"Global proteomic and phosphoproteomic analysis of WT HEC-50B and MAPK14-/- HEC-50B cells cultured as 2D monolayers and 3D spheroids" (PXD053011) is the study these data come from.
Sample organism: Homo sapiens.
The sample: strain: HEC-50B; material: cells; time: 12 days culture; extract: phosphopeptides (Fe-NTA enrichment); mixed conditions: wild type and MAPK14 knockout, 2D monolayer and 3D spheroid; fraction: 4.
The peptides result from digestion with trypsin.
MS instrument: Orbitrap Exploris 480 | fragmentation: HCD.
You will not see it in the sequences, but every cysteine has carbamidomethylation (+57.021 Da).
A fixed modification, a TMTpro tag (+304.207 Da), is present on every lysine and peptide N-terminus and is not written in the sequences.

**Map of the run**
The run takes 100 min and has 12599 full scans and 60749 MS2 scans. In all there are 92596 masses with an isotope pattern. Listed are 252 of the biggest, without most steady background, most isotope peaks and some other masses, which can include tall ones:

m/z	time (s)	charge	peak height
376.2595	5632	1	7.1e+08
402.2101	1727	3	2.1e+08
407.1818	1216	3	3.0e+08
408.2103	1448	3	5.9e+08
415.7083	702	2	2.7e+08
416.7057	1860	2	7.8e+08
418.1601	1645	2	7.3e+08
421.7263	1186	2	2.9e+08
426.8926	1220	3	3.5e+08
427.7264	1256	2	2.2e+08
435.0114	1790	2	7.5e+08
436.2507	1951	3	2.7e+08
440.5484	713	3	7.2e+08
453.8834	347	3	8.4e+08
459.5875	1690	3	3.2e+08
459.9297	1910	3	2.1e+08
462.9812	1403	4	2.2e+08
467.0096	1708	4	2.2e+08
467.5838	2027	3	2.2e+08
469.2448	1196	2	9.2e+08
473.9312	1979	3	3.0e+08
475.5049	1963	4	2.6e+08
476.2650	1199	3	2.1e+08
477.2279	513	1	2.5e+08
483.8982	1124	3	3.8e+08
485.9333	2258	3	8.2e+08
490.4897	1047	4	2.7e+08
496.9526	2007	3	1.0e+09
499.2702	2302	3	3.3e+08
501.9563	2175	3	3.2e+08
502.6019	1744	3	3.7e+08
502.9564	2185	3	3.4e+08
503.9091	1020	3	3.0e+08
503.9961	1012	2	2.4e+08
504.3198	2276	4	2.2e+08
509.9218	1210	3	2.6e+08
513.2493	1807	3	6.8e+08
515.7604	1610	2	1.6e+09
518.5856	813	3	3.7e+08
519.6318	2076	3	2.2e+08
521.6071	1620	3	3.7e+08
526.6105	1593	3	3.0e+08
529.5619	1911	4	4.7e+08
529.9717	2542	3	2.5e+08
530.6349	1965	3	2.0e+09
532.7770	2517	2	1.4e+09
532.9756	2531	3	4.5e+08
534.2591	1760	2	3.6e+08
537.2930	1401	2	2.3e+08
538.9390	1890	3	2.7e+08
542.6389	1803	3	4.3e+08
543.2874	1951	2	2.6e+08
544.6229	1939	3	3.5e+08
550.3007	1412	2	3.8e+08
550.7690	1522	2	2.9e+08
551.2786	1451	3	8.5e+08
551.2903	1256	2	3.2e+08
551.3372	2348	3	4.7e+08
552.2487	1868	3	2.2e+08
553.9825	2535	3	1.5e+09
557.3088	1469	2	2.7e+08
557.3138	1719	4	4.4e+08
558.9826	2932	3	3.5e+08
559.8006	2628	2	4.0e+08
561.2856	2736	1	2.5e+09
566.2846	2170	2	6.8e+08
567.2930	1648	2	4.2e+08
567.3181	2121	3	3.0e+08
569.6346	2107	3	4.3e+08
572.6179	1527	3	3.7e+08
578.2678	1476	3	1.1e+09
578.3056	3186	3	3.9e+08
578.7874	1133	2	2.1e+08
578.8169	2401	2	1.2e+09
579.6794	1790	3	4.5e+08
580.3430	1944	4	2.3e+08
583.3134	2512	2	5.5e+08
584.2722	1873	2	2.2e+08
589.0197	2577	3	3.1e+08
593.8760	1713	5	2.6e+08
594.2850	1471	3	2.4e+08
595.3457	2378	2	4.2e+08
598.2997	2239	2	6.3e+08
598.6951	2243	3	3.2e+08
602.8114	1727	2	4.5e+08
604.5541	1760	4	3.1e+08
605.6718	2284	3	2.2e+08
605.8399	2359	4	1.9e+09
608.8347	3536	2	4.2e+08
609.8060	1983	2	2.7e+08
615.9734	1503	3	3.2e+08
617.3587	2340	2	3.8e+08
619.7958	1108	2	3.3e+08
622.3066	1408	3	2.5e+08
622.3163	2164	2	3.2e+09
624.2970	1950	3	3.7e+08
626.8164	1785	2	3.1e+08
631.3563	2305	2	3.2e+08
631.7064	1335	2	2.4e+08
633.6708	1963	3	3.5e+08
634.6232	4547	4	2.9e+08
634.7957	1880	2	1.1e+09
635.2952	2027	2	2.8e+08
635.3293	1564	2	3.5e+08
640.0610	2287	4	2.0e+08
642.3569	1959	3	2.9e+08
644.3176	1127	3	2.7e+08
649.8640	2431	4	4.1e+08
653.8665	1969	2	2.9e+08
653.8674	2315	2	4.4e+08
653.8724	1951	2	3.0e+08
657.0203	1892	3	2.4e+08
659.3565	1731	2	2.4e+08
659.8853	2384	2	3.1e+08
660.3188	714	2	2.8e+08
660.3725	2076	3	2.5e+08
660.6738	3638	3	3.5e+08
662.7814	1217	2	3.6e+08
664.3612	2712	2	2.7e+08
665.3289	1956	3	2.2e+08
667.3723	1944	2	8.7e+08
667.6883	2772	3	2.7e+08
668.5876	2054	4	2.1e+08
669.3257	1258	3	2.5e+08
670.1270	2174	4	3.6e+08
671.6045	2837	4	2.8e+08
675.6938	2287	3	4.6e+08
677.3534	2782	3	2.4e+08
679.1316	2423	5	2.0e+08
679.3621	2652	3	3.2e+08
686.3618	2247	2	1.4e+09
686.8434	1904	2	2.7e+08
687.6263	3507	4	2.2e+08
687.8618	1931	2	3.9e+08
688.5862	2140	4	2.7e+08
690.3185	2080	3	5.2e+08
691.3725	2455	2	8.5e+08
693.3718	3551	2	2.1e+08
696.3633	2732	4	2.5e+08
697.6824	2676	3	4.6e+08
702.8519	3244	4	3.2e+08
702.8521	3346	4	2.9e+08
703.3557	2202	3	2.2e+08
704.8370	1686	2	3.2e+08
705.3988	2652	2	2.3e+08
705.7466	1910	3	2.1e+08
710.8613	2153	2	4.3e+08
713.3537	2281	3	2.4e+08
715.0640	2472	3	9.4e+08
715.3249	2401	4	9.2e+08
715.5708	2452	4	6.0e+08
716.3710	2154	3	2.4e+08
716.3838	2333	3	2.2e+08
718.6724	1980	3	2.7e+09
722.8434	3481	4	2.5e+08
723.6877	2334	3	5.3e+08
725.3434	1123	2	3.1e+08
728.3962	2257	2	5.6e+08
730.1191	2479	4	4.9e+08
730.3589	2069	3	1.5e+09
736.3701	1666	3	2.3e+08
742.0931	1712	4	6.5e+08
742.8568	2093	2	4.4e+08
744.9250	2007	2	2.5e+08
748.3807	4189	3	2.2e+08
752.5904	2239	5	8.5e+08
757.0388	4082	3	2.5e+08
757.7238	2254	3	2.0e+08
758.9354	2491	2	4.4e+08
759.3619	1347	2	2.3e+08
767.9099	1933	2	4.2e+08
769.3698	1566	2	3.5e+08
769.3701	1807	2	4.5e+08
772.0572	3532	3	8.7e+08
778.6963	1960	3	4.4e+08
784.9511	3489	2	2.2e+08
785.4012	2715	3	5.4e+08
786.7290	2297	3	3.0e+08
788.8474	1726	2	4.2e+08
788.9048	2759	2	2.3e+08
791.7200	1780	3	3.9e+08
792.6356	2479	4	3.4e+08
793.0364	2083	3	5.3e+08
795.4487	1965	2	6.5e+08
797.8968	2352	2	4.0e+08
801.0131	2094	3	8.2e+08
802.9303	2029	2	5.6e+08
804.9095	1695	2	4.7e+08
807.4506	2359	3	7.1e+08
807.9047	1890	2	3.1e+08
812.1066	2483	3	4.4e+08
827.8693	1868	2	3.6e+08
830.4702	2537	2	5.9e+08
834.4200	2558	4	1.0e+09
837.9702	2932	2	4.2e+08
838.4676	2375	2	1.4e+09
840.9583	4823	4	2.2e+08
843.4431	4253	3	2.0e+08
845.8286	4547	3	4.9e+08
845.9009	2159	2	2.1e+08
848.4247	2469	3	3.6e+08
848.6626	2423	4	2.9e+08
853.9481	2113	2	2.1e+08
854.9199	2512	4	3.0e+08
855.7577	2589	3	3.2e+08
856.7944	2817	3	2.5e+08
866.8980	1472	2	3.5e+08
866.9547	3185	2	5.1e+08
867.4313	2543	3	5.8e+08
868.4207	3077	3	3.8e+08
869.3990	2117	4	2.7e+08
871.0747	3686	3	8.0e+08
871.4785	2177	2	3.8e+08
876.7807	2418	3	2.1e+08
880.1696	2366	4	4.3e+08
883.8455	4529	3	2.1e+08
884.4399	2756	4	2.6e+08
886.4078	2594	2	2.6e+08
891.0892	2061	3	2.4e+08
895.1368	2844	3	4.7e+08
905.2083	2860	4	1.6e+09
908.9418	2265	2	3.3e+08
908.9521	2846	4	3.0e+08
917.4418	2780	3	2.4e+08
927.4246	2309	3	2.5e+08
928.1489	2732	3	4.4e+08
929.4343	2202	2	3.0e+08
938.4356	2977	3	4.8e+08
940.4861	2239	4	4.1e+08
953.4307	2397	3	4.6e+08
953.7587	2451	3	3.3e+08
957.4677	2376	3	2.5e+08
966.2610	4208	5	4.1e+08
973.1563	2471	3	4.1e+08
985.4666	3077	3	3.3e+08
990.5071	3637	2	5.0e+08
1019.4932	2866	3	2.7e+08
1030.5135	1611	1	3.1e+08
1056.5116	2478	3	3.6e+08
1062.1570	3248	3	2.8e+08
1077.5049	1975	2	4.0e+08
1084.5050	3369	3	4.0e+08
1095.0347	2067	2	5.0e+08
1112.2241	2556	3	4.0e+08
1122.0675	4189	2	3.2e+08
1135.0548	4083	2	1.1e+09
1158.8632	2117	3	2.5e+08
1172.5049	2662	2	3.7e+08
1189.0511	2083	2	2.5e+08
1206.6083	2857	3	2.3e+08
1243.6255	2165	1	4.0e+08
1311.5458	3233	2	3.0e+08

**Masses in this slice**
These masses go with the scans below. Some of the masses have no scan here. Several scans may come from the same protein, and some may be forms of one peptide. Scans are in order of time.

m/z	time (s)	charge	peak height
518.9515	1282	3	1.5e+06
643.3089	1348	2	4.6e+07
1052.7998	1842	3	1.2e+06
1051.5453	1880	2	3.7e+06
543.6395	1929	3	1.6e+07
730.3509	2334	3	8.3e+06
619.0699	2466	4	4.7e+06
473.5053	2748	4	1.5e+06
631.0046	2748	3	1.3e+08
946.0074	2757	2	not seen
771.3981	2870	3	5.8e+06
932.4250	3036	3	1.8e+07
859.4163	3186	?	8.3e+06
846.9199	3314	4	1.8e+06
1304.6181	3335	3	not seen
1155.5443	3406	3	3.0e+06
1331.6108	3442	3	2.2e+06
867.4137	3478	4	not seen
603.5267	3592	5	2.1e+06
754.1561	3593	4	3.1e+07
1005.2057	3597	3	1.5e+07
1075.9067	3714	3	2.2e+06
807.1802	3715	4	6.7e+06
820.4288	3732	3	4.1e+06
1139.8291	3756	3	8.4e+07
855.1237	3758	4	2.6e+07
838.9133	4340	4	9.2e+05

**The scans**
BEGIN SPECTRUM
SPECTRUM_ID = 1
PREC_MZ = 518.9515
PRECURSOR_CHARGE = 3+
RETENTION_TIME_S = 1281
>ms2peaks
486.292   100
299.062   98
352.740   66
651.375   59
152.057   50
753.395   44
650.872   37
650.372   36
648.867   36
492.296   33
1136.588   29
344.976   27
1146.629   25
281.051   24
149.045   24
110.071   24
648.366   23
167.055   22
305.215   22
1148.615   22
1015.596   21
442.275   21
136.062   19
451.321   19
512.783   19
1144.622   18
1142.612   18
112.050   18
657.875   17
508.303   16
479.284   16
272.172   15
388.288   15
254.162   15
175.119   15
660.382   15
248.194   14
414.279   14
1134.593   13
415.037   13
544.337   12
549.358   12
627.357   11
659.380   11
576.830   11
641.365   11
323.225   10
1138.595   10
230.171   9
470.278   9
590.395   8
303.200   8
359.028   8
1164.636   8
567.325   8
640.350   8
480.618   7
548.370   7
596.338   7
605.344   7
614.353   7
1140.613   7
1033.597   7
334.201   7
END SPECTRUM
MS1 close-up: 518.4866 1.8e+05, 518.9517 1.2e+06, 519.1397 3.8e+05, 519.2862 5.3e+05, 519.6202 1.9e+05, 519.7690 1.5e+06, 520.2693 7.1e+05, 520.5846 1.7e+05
Possible peptides:
1) HGGAGS[Phospho]PRK	confident
Peak identities:
451.321 → y1
352.740 → y3++
442.275 → b1
627.357 → b4
590.395 → y2-NH3
1015.596 → y8-H3PO4
508.303 → y8-H3PO4++
753.395 → b6-H3PO4
414.279 → a1
486.292 → precursor-H3PO4+++
110.071 → immonium H
305.215 → tag ion

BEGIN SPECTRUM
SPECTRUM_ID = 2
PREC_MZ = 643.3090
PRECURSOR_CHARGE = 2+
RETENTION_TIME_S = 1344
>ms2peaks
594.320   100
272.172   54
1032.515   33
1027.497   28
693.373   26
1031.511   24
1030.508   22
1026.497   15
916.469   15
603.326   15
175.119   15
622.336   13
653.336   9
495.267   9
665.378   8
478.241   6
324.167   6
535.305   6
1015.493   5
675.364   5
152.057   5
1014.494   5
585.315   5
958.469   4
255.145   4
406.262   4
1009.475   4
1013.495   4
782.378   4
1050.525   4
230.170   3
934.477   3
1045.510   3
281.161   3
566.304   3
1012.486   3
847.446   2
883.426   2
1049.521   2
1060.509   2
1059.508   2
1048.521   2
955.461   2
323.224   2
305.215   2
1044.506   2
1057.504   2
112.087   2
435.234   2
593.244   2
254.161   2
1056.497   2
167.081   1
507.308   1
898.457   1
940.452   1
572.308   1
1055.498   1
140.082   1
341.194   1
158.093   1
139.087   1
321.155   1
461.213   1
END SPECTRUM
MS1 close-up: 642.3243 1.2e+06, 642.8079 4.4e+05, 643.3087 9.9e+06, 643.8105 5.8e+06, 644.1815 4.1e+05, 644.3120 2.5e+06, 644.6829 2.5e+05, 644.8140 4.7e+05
Possible peptides:
1) TESAPGS[Phospho]PR	confident
Peak identities:
175.119 → y1
272.172 → y2
593.244 → y5
406.262 → b1
535.305 → b2
622.336 → b3
693.373 → b4
847.446 → b6
158.093 → y1-NH3
254.161 → y2-H2O
255.145 → y2-NH3
341.194 → y3-H3PO4
495.267 → y5-H3PO4
566.304 → y6-H3PO4
653.336 → y7-H3PO4
782.378 → y8-H3PO4
675.364 → b4-H2O
916.469 → b7-H3PO4
507.308 → a2
665.378 → a4
594.320 → precursor-H3PO4++
112.087 → immonium R-NH3
305.215 → tag ion

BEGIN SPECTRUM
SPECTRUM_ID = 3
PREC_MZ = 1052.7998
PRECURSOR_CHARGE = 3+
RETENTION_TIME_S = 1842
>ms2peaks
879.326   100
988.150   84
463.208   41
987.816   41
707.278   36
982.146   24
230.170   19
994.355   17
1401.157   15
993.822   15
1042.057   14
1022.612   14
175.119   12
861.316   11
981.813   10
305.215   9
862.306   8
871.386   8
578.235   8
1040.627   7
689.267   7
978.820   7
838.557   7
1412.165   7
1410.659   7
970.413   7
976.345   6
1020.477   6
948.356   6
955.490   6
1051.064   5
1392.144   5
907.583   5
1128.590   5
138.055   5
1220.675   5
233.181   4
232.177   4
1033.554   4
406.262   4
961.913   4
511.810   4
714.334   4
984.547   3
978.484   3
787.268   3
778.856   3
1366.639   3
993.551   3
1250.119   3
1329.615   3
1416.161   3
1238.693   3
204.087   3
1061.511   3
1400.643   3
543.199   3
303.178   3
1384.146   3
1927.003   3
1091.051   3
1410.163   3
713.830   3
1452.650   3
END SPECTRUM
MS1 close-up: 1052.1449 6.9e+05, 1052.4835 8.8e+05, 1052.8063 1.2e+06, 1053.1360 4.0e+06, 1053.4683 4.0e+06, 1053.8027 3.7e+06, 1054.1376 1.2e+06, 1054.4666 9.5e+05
Possible peptides:
1) TKS[Phospho]DES[Phospho]GEEKNGDEDCQR	probable
Peak identities:
175.119 → y1
303.178 → y2
463.208 → y3
578.235 → y4
707.278 → y5
879.326 → y7
406.262 → b1
838.557 → b2
689.267 → y5-H2O
861.316 → y7-H2O
862.306 → y7-NH3
976.345 → y8-NH3
907.583 → b3-H3PO4
1022.612 → b4-H3PO4
511.810 → b4-H3PO4++
305.215 → tag ion

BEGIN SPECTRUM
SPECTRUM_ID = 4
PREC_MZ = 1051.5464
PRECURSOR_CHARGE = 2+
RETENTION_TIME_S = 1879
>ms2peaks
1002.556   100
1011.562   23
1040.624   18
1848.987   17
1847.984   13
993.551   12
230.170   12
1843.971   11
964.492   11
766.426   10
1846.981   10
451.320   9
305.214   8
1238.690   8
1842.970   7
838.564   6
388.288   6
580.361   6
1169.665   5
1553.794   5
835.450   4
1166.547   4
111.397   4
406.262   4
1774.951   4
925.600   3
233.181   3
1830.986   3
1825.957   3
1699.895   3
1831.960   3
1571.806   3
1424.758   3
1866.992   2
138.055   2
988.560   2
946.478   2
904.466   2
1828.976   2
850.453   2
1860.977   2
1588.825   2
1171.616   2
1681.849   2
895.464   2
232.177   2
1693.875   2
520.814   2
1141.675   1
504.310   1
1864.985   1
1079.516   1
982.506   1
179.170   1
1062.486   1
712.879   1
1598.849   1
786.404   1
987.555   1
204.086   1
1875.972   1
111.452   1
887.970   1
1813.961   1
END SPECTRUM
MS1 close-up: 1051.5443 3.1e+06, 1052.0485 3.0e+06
Possible peptides:
1) TKSDES[Phospho]GEEK	confident
Peak identities:
451.320 → y1
580.361 → y2
766.426 → y4
406.262 → b1
838.564 → b2
925.600 → b3
1040.624 → b4
1169.665 → b5
835.450 → y5-H3PO4
964.492 → y6-H3PO4
1079.516 → y7-H3PO4
1166.547 → y8-H3PO4
1598.849 → y9-H3PO4
1238.690 → b6-H3PO4
1424.758 → b8-H3PO4
712.879 → b8-H3PO4++
1553.794 → b9-H3PO4
1141.675 → a5
1002.556 → precursor-H3PO4++
305.214 → tag ion

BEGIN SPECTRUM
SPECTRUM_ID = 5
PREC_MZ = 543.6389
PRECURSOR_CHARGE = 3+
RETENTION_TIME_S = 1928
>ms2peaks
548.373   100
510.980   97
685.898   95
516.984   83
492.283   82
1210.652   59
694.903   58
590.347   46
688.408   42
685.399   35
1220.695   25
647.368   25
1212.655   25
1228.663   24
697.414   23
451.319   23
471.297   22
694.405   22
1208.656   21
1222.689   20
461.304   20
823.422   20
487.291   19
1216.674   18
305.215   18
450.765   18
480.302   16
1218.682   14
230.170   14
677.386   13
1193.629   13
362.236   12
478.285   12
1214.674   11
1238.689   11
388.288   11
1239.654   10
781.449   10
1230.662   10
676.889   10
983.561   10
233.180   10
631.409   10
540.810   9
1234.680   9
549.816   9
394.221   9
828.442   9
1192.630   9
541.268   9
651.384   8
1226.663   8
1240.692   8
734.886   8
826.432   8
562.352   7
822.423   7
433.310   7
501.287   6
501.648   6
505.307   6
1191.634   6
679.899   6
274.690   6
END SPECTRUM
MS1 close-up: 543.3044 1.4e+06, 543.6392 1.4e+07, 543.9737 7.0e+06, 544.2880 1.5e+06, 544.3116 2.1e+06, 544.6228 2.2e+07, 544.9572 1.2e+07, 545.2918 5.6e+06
Possible peptides:
1) GVEGPRT[Phospho]PK	confident
Peak identities:
451.319 → y1
548.373 → y2
274.690 → y2++
362.236 → b1
461.304 → b2
590.347 → b3
647.368 → b4
450.765 → b6++
541.268 → b7++
631.409 → y3-H3PO4
471.297 → y6-H3PO4++
983.561 → b7-H3PO4
492.283 → b7-H3PO4++
540.810 → b8-H3PO4++
433.310 → a2
562.352 → a3
510.980 → precursor-H3PO4+++
305.215 → tag ion

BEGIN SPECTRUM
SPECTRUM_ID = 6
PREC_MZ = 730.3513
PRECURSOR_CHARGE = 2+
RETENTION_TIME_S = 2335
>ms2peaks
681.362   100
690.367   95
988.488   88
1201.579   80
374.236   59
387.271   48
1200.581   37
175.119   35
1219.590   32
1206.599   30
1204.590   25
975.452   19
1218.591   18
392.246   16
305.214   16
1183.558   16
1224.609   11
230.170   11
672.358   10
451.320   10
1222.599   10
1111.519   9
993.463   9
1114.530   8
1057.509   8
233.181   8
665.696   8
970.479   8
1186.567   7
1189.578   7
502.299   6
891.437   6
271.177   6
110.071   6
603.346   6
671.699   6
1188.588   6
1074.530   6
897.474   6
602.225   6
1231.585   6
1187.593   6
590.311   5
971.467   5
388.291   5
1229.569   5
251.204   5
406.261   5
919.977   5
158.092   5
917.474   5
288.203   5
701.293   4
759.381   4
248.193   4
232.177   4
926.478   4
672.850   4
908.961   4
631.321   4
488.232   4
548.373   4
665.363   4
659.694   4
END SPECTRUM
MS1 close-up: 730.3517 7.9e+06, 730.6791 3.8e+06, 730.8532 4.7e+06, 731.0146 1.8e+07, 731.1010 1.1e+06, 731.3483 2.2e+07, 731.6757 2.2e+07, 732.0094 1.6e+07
Possible peptides:
1) S[Phospho]PCQTDVLR	confident
Peak identities:
175.119 → y1
288.203 → y2
387.271 → y3
502.299 → y4
603.346 → y5
891.437 → y7
988.488 → y8
158.092 → y1-NH3
271.177 → y2-NH3
970.479 → y8-H2O
971.467 → y8-NH3
631.321 → b3-H3PO4
759.381 → b4-H3PO4
975.452 → b6-H3PO4
1074.530 → b7-H3PO4
681.362 → precursor-H3PO4++
602.225 → int. PCQTD
701.293 → int. PCQTDV
305.214 → tag ion

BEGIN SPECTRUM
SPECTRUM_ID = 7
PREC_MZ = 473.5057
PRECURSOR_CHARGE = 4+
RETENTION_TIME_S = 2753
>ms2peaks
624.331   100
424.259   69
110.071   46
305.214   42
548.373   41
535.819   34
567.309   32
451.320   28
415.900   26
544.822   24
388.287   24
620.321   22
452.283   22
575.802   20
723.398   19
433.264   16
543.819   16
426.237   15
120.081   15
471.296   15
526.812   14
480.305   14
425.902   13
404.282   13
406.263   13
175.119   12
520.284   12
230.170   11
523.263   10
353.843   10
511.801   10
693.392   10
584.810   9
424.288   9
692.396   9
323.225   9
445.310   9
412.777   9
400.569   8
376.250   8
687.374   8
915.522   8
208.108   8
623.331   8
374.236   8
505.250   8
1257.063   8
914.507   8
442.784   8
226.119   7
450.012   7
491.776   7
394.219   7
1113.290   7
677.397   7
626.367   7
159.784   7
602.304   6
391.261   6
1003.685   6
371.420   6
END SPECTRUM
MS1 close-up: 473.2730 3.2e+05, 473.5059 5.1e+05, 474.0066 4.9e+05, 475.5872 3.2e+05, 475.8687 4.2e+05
Relative to scan 5, the neutral mass is about 262.10 Da heavier. Recurring here: scan 5's y1 and y2. Moved by the same mass: that scan's b1 to 624.331 (b3 here), b2 to 723.398 (b4 here).
Possible peptides:
1) FDGVEGPRT[Phospho]PK	confident
Peak identities:
451.320 → y1
548.373 → y2
491.776 → y5++
520.284 → y6++
584.810 → y7++
452.283 → b1
567.309 → b2
624.331 → b3
723.398 → b4
442.784 → y5-H3PO4++
471.296 → y6-H3PO4++
535.819 → y7-H3PO4++
575.802 → y7-H2O++
623.331 → b9-H3PO4++
424.288 → a1
120.081 → immonium F
305.214 → tag ion

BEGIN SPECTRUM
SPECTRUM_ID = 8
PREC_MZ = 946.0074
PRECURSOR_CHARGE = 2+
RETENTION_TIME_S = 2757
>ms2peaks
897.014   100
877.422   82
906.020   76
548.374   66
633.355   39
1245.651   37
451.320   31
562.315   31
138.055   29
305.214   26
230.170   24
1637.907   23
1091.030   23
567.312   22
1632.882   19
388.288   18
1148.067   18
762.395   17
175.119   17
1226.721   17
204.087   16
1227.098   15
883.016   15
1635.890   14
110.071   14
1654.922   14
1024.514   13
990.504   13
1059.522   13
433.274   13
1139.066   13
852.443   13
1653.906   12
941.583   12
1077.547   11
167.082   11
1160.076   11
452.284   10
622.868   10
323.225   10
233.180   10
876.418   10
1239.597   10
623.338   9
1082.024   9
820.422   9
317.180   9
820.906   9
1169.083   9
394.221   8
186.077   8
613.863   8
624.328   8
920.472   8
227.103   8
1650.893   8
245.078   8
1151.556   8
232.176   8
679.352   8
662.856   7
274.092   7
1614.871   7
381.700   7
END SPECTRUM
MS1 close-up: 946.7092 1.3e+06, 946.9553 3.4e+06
Same neutral mass as scan 7, at another charge and at about the same time. Recurring here: scan 7's b1, b2, b3, y1 and y2.
Possible peptides:
1) FDGVEGPRT[Phospho]PK	confident
Peak identities:
451.320 → y1
548.374 → y2
662.856 → y9++
452.284 → b1
567.312 → b2
624.328 → b3
852.443 → b5
941.583 → y6-H3PO4
1226.721 → y9-H3PO4
613.863 → y9-H3PO4++
1245.651 → b9-H3PO4
623.338 → b9-H3PO4++
897.014 → precursor-H3PO4++
305.214 → tag ion

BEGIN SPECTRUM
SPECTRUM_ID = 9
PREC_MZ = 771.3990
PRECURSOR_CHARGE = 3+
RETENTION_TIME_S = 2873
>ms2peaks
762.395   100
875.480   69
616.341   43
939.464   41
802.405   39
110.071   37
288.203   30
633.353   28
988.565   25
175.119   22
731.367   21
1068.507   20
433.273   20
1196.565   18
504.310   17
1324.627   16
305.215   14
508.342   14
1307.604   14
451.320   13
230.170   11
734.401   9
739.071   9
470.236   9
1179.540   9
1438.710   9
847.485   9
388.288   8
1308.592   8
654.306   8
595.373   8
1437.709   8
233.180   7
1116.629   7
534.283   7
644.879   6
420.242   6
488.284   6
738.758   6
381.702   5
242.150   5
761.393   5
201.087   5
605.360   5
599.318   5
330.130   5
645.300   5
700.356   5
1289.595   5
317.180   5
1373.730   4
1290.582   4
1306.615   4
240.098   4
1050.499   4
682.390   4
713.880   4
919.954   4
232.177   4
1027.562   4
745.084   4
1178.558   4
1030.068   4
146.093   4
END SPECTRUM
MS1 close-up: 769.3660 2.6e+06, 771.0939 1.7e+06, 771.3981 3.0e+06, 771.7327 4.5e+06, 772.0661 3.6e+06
Possible peptides:
1) QAEELIQQEHADQAEIR	confident
Peak identities:
175.119 → y1
288.203 → y2
488.284 → y4
616.341 → y5
731.367 → y6
802.405 → y7
939.464 → y8
470.236 → y8++
1068.507 → y9
1196.565 → y10
1324.627 → y11
1437.709 → y12
433.273 → b1
504.310 → b2
633.353 → b3
762.395 → b4
875.480 → b5
988.565 → b6
1116.629 → b7
1373.730 → b9
599.318 → y5-NH3
1050.499 → y9-H2O
1178.558 → y10-H2O
1179.540 → y10-NH3
1306.615 → y11-H2O
1307.604 → y11-NH3
654.306 → y11-NH3++
605.360 → a3
734.401 → a4
847.485 → a5
201.087 → int. AE
242.150 → int. IQ
330.130 → int. AEE
110.071 → immonium H
305.215 → tag ion
1438.710 → y12 13C

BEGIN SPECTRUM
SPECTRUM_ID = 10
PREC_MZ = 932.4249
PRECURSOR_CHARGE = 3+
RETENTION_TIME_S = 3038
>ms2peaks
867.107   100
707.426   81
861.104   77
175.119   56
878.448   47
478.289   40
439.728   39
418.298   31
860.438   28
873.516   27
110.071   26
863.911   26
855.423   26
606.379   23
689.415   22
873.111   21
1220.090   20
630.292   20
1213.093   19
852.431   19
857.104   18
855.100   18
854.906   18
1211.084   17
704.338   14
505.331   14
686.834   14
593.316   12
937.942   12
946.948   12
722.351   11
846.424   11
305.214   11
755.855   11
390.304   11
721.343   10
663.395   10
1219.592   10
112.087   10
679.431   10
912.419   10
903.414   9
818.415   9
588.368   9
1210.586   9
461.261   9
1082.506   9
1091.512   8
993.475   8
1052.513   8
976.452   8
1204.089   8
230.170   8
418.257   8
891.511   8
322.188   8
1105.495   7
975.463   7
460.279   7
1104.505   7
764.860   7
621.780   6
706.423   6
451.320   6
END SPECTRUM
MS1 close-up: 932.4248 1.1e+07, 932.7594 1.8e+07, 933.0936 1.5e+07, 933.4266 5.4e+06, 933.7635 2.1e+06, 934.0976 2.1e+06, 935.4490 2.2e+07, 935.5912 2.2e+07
Possible peptides:
1) LSTTPS[Phospho]PTSS[Phospho]LHEDGVEDFRR	likely
2) LSTTPSPT[Phospho]SS[Phospho]LHEDGVEDFRR	unlikely
3) LSTTPS[Phospho]PTS[Phospho]SLHEDGVEDFRR	unlikely
Same sequence; the site is what is uncertain.
Peak identities (first sequence):
175.119 → y1
478.289 → y3
593.316 → y4
878.448 → y7
439.728 → y7++
993.475 → y8
630.292 → y10++
686.834 → y11++
418.298 → b1
505.331 → b2
606.379 → b3
707.426 → b4
460.279 → y3-H2O
461.261 → y3-NH3
860.438 → y7-H2O
975.463 → y8-H2O
976.452 → y8-NH3
1104.505 → y9-H2O
1105.495 → y9-NH3
621.780 → y10-NH3++
721.343 → y12-H3PO4++
764.860 → y13-H3PO4++
863.911 → y15-H3PO4++
588.368 → b3-H2O
689.415 → b4-H2O
390.304 → a1
679.431 → a4
110.071 → immonium H
112.087 → immonium R-NH3
305.214 → tag ion

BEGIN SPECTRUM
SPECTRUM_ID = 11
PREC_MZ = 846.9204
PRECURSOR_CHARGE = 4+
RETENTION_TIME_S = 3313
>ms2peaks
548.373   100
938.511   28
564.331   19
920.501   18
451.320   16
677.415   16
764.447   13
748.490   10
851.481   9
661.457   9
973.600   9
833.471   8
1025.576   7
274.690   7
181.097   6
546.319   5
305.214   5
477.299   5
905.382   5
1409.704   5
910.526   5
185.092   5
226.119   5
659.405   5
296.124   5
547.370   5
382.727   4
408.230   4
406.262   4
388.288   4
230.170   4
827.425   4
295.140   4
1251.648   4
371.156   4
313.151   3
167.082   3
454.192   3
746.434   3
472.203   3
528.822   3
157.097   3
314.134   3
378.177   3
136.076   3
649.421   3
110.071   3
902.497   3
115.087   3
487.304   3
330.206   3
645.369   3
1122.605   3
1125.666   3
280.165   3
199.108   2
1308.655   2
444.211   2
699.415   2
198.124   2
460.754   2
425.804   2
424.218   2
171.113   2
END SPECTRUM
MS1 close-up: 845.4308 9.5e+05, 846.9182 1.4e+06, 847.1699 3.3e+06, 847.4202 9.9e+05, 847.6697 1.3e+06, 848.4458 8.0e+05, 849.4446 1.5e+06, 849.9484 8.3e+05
Possible peptides:
1) TASISSSPSEGTPTVGSYGCT[Phospho]PQSLPK	likely
2) TASISSSPSEGTPTVGS[Phospho]YGCTPQSLPK	unlikely
Same sequence; the site is what is uncertain.
Peak identities (first sequence):
451.320 → y1
548.373 → y2
274.690 → y2++
661.457 → y3
748.490 → y4
973.600 → y6
487.304 → y6++
406.262 → b1
477.299 → b2
564.331 → b3
677.415 → b4
764.447 → b5
851.481 → b6
938.511 → b7
1122.605 → b9
1251.648 → b10
1308.655 → b11
1409.704 → b12
528.822 → y7-H3PO4++
546.319 → b3-H2O
659.405 → b4-H2O
746.434 → b5-H2O
833.471 → b6-H2O
920.501 → b7-H2O
649.421 → a4
157.097 → int. VG
167.082 → int. SP-H2O
171.113 → int. TP-CO
181.097 → int. TP-H2O
185.092 → int. SP
198.124 → int. PQ-CO
199.108 → int. TP
226.119 → int. PQ
295.140 → int. PQS-H2O
296.124 → int. PSE-H2O
313.151 → int. PQS
314.134 → int. PSE
371.156 → int. PSEG
472.203 → int. PSEGT
136.076 → immonium Y
305.214 → tag ion

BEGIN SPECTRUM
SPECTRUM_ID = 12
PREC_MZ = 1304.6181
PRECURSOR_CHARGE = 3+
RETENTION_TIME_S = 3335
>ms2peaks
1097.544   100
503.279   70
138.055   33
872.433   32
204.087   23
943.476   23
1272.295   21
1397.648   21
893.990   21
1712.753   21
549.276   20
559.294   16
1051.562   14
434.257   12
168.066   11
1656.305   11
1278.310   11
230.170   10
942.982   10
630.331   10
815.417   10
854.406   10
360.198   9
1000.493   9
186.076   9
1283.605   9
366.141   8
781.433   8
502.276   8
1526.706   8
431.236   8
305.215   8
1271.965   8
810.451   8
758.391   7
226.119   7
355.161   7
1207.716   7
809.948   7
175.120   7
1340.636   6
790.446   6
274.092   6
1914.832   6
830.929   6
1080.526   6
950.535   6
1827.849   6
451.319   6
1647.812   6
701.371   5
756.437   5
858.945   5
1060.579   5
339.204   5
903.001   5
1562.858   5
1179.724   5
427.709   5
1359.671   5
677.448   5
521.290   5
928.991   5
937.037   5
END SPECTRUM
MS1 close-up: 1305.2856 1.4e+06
Possible peptides:
1) ES[Phospho]PRPLQLPGAEGPAISDGEEGGGEPGAGGGAAGAAGAGR	confident
Peak identities:
175.120 → y1
360.198 → y4
431.236 → y5
502.276 → y6
559.294 → y7
630.331 → y8
701.371 → y9
758.391 → y10
815.417 → y11
872.433 → y12
943.476 → y13
1000.493 → y14
1097.544 → y15
549.276 → y15++
1283.605 → y17
1340.636 → y18
1397.648 → y19
1526.706 → y20
1712.753 → y22
1914.832 → y24
1656.305 → y38++
434.257 → b1
854.406 → b4
427.709 → b4++
858.945 → b13++
942.982 → b15++
1080.526 → y15-NH3
1647.812 → y38-NH3++
503.279 → b2-H3PO4
756.437 → b4-H3PO4
1207.716 → b8-H3PO4
781.433 → b12-H3PO4++
809.948 → b13-H3PO4++
893.990 → b15-H3PO4++
950.535 → b16-H3PO4++
1051.562 → b18-H3PO4++
1271.965 → precursor-H3PO4+++
226.119 → int. PGA
339.204 → int. PLQ
355.161 → int. PGAE
305.215 → tag ion
810.451 → b13-H3PO4++ 13C
1272.295 → precursor-H3PO4+++ 13C

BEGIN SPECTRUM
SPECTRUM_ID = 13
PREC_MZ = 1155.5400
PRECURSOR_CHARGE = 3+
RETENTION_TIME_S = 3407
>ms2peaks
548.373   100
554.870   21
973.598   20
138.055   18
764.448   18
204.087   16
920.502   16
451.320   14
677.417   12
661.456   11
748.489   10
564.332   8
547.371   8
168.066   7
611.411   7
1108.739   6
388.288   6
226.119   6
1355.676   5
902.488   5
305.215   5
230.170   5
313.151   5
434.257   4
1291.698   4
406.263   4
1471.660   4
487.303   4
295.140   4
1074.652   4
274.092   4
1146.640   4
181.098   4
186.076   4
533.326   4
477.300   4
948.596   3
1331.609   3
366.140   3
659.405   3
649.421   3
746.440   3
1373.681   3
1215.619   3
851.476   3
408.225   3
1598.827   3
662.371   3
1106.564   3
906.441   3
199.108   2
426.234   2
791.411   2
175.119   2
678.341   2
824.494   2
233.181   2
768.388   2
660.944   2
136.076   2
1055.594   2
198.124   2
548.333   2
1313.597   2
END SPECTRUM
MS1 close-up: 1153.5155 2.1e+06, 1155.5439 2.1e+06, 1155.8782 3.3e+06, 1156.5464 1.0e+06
Possible peptides:
1) TASISSS[Phospho]PSEGT[Phospho]PTVGSYGCTPQSLPK	likely
2) TASISSS[Phospho]PS[Phospho]EGTPTVGSYGCTPQSLPK	unlikely
Same sequence; the site is what is uncertain.
Peak identities (first sequence):
451.320 → y1
548.373 → y2
661.456 → y3
748.489 → y4
973.598 → y6
487.303 → y6++
1074.652 → y7
1291.698 → y9
1598.827 → y12
406.263 → b1
477.300 → b2
564.332 → b3
677.417 → b4
764.448 → b5
851.476 → b6
1331.609 → b10
659.405 → b4-H2O
746.440 → b5-H2O
920.502 → b7-H3PO4
1313.597 → b10-H2O
1471.660 → b12-H3PO4
649.421 → a4
181.098 → int. PT-H2O
198.124 → int. PQ-CO
199.108 → int. PT
226.119 → int. PQ
295.140 → int. PQS-H2O
313.151 → int. PQS
426.234 → int. PQSL
136.076 → immonium Y
305.215 → tag ion

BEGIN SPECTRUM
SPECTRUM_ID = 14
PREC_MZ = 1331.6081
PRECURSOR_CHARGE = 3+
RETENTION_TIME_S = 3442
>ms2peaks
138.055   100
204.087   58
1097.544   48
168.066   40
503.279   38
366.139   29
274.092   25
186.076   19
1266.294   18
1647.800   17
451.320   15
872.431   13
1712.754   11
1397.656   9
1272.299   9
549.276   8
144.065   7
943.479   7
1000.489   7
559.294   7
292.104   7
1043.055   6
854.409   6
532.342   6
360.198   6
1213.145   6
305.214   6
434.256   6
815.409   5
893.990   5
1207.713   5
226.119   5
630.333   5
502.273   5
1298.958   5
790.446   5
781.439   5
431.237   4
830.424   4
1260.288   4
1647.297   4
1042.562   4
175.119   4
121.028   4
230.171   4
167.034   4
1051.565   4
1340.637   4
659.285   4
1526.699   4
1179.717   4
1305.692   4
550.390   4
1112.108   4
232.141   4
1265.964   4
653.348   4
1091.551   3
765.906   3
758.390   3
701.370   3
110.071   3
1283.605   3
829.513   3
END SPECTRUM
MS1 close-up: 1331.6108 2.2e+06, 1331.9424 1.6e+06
Possible peptides:
1) ES[Phospho]PRPLQLPGAEGPAIS[Phospho]DGEEGGGEPGAGGGAAGAAGAGR with an M+1 precursor	confident
Peak identities:
175.119 → y1
232.141 → y2
360.198 → y4
431.237 → y5
502.273 → y6
559.294 → y7
630.333 → y8
701.370 → y9
758.390 → y10
815.409 → y11
872.431 → y12
943.479 → y13
1000.489 → y14
1097.544 → y15
549.276 → y15++
1283.605 → y17
1340.637 → y18
1397.656 → y19
1526.699 → y20
1712.754 → y22
434.256 → b1
854.409 → b4
1305.692 → b8
653.348 → b8++
765.906 → b11++
830.424 → b12++
1647.297 → y38-H3PO4++
503.279 → b2-H3PO4
1207.713 → b8-H3PO4
781.439 → b12-H3PO4++
893.990 → b15-H3PO4++
1091.551 → b18-H3PO4++
226.119 → int. PGA
305.214 → tag ion
1647.800 → y38-H3PO4++ 13C

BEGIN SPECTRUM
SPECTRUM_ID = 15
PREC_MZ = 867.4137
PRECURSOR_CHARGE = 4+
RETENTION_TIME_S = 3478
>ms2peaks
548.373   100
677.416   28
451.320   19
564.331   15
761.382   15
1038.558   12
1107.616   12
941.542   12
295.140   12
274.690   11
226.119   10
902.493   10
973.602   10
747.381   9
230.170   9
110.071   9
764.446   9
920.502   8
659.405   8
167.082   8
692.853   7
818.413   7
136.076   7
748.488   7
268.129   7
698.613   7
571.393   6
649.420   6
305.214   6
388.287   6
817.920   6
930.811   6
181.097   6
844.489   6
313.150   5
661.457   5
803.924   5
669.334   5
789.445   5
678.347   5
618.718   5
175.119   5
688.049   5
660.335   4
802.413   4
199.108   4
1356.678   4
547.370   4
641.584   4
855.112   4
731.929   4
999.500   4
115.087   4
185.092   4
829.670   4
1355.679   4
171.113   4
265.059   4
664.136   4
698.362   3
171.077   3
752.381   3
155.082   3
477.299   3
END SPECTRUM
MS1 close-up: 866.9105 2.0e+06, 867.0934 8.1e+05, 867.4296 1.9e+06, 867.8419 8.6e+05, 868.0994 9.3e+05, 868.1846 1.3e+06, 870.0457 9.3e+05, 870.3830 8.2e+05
Possible peptides:
1) TASISSS[Phospho]PSEGT[Phospho]PTVGSYGCTPQSLPK with an M+2 precursor	unlikely
2) TASISS[Phospho]SPSEGT[Phospho]PTVGSYGCTPQSLPK with an M+2 precursor	unlikely
3) TASISSS[Phospho]PSEGTPTVGSYGCT[Phospho]PQSLPK with an M+2 precursor	unlikely
4) TASISS[Phospho]SPSEGTPTVGSYGCT[Phospho]PQSLPK with an M+2 precursor	unlikely
Same sequence; the site is what is uncertain.
Peak identities (first sequence):
451.320 → y1
548.373 → y2
274.690 → y2++
661.457 → y3
748.488 → y4
973.602 → y6
477.299 → b2
564.331 → b3
677.416 → b4
764.446 → b5
659.405 → b4-H2O
920.502 → b7-H3PO4
649.420 → a4
167.082 → int. PS-H2O
171.113 → int. PT-CO
181.097 → int. PT-H2O
185.092 → int. PS
199.108 → int. PT
226.119 → int. PQ
265.059 → int. S[Phospho]P
295.140 → int. PQS-H2O
313.150 → int. PQS
136.076 → immonium Y
305.214 → tag ion

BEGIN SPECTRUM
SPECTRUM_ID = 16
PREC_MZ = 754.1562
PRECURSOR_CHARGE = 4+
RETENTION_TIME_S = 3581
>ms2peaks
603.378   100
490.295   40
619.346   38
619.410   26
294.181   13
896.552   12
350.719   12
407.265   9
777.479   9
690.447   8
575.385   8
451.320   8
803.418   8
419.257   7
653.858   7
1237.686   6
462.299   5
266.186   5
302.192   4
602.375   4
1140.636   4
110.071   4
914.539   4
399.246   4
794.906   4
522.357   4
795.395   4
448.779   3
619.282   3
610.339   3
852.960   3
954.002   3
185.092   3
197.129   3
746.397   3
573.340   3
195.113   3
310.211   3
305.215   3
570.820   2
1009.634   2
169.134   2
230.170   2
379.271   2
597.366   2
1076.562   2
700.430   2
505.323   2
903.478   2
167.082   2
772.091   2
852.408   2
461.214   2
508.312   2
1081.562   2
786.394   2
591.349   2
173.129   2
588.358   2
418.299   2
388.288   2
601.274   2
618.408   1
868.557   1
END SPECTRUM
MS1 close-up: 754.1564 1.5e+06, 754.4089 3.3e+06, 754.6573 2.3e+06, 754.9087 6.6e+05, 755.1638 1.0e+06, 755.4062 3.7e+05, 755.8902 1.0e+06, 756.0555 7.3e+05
Possible peptides:
1) NALPPVLTTVNGQS[Phospho]PPEHSAPAK	confident
Peak identities:
451.320 → y1
522.357 → y2
619.410 → y3
310.211 → y3++
690.447 → y4
777.479 → y5
914.539 → y6
1140.636 → y8
570.820 → y8++
1237.686 → y9
619.346 → y9++
852.408 → y13++
419.257 → b1
490.295 → b2
603.378 → b3
700.430 → b4
896.552 → b6
1009.634 → b7
610.339 → y9-H2O++
653.858 → y10-H3PO4++
746.397 → y12-H3PO4++
803.418 → y13-H3PO4++
852.960 → y14-H3PO4++
903.478 → y15-H3PO4++
954.002 → y16-H3PO4++
462.299 → a2
575.385 → a3
868.557 → a6
169.134 → int. PV-CO
195.113 → int. PP
197.129 → int. PV
294.181 → int. PPV
407.265 → int. LPPV
461.214 → int. PPEH
508.312 → int. PPVLT
619.282 → int. PPEHSA
110.071 → immonium H
305.215 → tag ion

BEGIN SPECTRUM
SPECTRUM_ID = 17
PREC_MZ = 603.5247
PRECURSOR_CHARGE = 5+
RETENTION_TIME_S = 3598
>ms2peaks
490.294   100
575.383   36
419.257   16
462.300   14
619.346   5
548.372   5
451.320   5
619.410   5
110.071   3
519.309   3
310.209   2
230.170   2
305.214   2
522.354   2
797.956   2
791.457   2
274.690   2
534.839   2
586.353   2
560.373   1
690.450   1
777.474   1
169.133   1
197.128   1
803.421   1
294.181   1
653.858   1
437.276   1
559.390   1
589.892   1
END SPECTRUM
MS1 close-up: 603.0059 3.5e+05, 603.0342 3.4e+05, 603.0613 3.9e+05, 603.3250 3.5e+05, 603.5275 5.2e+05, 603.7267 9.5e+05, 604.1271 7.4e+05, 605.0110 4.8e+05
The same neutral mass as scan 16, in a different charge state and at about the same time. Shared peaks include scan 16's b2, y1, y2, y3, y3++, y4, y5 and y9++.
Possible peptides:
1) NALPPVLTTVNGQS[Phospho]PPEHSAPAK	probable
Peak identities:
451.320 → y1
522.354 → y2
619.410 → y3
310.209 → y3++
690.450 → y4
777.474 → y5
619.346 → y9++
419.257 → b1
490.294 → b2
653.858 → y10-H3PO4++
803.421 → y13-H3PO4++
586.353 → b3-NH3
462.300 → a2
575.383 → a3
169.133 → int. PV-CO
197.128 → int. PV
294.181 → int. PPV
110.071 → immonium H
305.214 → tag ion

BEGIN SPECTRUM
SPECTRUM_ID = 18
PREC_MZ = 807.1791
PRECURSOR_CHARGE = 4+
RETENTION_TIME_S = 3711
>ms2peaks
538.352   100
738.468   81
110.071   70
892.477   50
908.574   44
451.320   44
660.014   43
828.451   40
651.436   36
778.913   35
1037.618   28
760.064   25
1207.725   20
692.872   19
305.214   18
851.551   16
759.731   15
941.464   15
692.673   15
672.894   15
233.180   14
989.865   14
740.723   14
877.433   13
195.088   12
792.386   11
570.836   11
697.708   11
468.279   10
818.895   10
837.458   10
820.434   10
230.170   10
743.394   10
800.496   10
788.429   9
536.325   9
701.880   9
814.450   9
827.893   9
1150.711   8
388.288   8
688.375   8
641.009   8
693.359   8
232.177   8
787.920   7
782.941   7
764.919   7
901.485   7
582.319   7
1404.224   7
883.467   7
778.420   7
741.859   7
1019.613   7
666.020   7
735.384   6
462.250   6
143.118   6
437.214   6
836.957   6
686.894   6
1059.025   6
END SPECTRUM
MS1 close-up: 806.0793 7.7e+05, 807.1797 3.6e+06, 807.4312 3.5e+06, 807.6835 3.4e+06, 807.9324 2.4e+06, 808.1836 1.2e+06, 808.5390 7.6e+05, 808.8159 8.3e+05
Possible peptides:
1) YNGKS[Phospho]EDTAVQHGLEGLSISK	confident
Peak identities:
451.320 → y1
538.352 → y2
651.436 → y3
738.468 → y4
851.551 → y5
908.574 → y6
1037.618 → y7
1207.725 → y9
672.894 → y10++
468.279 → b1
582.319 → b2
536.325 → b4++
741.859 → b7++
792.386 → b8++
877.433 → b10++
941.464 → b11++
692.673 → b13+++
1019.613 → y7-H2O
570.836 → b5-H3PO4++
692.872 → b7-H3PO4++
743.394 → b8-H3PO4++
778.913 → b9-H3PO4++
818.895 → b9-H2O++
828.451 → b10-H3PO4++
892.477 → b11-H3PO4++
195.088 → int. HG
437.214 → int. HGLE
110.071 → immonium H
305.214 → tag ion

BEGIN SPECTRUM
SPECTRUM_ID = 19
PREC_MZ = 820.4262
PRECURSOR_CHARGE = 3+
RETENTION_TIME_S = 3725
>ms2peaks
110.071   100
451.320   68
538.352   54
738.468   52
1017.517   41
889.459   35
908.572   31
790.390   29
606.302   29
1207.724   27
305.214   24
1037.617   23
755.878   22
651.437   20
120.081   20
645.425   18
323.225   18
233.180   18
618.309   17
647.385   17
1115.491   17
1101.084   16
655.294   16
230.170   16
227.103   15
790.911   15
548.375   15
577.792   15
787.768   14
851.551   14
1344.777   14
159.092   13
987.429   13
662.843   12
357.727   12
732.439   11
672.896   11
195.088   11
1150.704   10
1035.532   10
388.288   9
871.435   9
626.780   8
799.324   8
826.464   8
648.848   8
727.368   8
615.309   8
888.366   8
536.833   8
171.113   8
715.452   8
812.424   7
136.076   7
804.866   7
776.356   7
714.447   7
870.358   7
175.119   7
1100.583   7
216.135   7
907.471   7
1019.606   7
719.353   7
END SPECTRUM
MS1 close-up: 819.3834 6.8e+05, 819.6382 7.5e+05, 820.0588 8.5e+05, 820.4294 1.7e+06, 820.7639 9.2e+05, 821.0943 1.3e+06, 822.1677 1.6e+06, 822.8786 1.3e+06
Relative to scan 18, this peptide measures about 766.43 Da lighter. The peaks in common include scan 18's y2, y3, y4, y5, y6, y7, y9 and y10++.
Possible peptides:
1) S[Phospho]EDTAVQHGLEGLSISK	confident
Peak identities:
451.320 → y1
538.352 → y2
651.437 → y3
738.468 → y4
851.551 → y5
908.572 → y6
1037.617 → y7
1150.704 → y8
1207.724 → y9
1344.777 → y10
672.896 → y10++
888.366 → b5
987.429 → b6
1115.491 → b7
626.780 → b8++
655.294 → b9++
776.356 → b11++
804.866 → b12++
1019.606 → y7-H2O
618.309 → b3-H3PO4
719.353 → b4-H3PO4
799.324 → b4-H2O
790.390 → b5-H3PO4
870.358 → b5-H2O
889.459 → b6-H3PO4
1017.517 → b7-H3PO4
577.792 → b8-H3PO4++
606.302 → b9-H3PO4++
662.843 → b10-H3PO4++
727.368 → b11-H3PO4++
755.878 → b12-H3PO4++
812.424 → b13-H3PO4++
787.768 → precursor-H3PO4+++
171.113 → int. AV
195.088 → int. HG
110.071 → immonium H
305.214 → tag ion

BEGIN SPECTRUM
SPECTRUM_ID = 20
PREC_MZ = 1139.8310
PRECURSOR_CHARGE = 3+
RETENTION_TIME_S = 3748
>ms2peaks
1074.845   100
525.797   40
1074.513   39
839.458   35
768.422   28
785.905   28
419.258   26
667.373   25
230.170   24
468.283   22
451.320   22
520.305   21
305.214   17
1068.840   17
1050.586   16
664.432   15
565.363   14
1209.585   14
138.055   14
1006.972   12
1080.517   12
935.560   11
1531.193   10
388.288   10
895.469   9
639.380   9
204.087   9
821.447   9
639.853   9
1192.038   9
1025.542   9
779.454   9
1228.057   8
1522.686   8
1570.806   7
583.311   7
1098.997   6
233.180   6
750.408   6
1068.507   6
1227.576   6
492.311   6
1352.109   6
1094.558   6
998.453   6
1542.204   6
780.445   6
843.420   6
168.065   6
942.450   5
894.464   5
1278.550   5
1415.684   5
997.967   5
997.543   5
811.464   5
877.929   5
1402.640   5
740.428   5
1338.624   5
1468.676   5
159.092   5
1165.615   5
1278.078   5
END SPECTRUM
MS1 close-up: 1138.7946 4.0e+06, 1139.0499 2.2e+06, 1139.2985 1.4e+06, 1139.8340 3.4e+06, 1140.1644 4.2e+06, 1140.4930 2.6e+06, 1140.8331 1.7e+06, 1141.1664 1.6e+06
Possible peptides:
1) NTFTAWS[Phospho]DEES[Phospho]DYEIDDRDVNK	confident
Peak identities:
451.320 → y1
565.363 → y2
664.432 → y3
779.454 → y4
935.560 → y5
468.283 → y5++
1050.586 → y6
525.797 → y6++
1165.615 → y7
583.311 → y7++
639.853 → y8++
1570.806 → y10
785.905 → y10++
843.420 → y11++
419.258 → b1
520.305 → b2
667.373 → b3
768.422 → b4
839.458 → b5
1025.542 → b6
877.929 → y12-H3PO4++
942.450 → y13-H3PO4++
1006.972 → y14-H3PO4++
750.408 → b4-H2O
821.447 → b5-H2O
1094.558 → b7-H3PO4
1209.585 → b8-H3PO4
1338.624 → b9-H3PO4
492.311 → a2
639.380 → a3
740.428 → a4
811.464 → a5
997.543 → a6
159.092 → immonium W
305.214 → tag ion

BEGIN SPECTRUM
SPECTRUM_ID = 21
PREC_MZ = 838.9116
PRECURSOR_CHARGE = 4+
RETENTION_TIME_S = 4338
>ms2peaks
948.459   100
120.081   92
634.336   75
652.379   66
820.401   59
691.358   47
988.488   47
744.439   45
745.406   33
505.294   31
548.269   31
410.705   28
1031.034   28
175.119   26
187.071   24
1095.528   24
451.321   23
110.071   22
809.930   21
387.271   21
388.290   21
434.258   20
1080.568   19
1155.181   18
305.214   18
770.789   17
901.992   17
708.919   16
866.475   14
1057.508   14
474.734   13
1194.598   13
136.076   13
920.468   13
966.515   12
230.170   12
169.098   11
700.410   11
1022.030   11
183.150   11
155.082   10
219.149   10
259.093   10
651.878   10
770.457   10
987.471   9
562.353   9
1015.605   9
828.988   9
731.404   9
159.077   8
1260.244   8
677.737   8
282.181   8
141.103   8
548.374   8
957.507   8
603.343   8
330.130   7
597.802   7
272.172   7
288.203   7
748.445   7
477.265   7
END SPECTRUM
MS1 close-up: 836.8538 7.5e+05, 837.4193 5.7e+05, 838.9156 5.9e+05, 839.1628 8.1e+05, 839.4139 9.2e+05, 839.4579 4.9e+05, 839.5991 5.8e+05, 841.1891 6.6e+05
Compared with scan 6, the neutral mass is about 1892.93 Da heavier. The peaks in common include that scan's y1, y2, y3, y5 and y8.
Possible peptides:
1) EAEGEQFVEEALEKS[Phospho]PCQTDVLR	confident
Peak identities:
175.119 → y1
288.203 → y2
387.271 → y3
603.343 → y5
731.404 → y6
988.488 → y8
434.258 → b1
505.294 → b2
634.336 → b3
691.358 → b4
820.401 → b5
948.459 → b6
1095.528 → b7
1194.598 → b8
1057.508 → y9-H3PO4
745.406 → y10-H3PO4++
809.930 → y11-H3PO4++
866.475 → y12-H3PO4++
901.992 → y13-H3PO4++
966.515 → y14-H3PO4++
1031.034 → y15-H3PO4++
1080.568 → y16-H3PO4++
920.468 → a6
159.077 → int. EG-CO
187.071 → int. EG
259.093 → int. EE
330.130 → int. EEA
562.353 → int. EK
120.081 → immonium F
305.214 → tag ion

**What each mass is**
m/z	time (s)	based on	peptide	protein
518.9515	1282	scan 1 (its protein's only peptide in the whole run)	HGGAGS[Phospho]PRK	CPEB2 (rests on one peptide)
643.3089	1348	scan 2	TESAPGS[Phospho]PR	LARP1
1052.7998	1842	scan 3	TKS[Phospho]DES[Phospho]GEEKNGDEDCQR	LARP1
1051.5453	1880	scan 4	TKSDES[Phospho]GEEK	LARP1
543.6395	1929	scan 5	GVEGPRT[Phospho]PK	LARP1
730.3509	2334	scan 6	S[Phospho]PCQTDVLR	IFIT3
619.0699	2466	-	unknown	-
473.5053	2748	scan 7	FDGVEGPRT[Phospho]PK	LARP1
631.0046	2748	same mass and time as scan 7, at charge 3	FDGVEGPRT[Phospho]PK	LARP1
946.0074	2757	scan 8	FDGVEGPRT[Phospho]PK	LARP1
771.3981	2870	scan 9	QAEELIQQEHADQAEIR	IFIT3
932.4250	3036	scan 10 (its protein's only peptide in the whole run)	LSTTPS[Phospho]PTSS[Phospho]LHEDGVEDFRR (site uncertain)	TOX4 (rests on one peptide)
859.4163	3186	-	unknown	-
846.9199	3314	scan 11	TASISSSPSEGTPTVGSYGCT[Phospho]PQSLPK (site uncertain)	LARP1
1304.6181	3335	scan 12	ES[Phospho]PRPLQLPGAEGPAISDGEEGGGEPGAGGGAAGAAGAGR	LARP1
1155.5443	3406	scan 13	TASISSS[Phospho]PSEGT[Phospho]PTVGSYGCTPQSLPK (site uncertain)	LARP1
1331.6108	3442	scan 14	ES[Phospho]PRPLQLPGAEGPAIS[Phospho]DGEEGGGEPGAGGGAAGAAGAGR with an M+1 precursor	LARP1
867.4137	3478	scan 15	TASISSS[Phospho]PSEGT[Phospho]PTVGSYGCTPQSLPK with an M+2 precursor (only a guess)	LARP1, if the peptide is right
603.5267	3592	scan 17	NALPPVLTTVNGQS[Phospho]PPEHSAPAK	LARP1
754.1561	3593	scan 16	NALPPVLTTVNGQS[Phospho]PPEHSAPAK	LARP1
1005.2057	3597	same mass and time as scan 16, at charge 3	NALPPVLTTVNGQS[Phospho]PPEHSAPAK	LARP1
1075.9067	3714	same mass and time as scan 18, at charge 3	YNGKS[Phospho]EDTAVQHGLEGLSISK	IFIT3
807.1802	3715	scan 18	YNGKS[Phospho]EDTAVQHGLEGLSISK	IFIT3
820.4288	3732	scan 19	S[Phospho]EDTAVQHGLEGLSISK	IFIT3
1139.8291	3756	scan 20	NTFTAWS[Phospho]DEES[Phospho]DYEIDDRDVNK	LARP1
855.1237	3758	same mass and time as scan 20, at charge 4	NTFTAWS[Phospho]DEES[Phospho]DYEIDDRDVNK	LARP1
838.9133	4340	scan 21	EAEGEQFVEEALEKS[Phospho]PCQTDVLR	IFIT3

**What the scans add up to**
- Scans 2, 3, 4, 5, 7, 8, 11, 12, 13, 14, 16, 17 and 20: 9 peptides of La-related protein 1 (LARP1, Q6PKG0). These scans cover residues 74-113, 130-152, 223-240, 368-378, 515-523, 621-642 and 845-871 of its 1096 residues. Scan 15 may belong here too.
- Scans 6, 9, 18, 19 and 21: 5 peptides of Interferon-induced protein with tetratricopeptide repeats 3 (IFIT3, O14879). These scans cover residues 76-92, 223-245 and 370-390 of its 490 residues.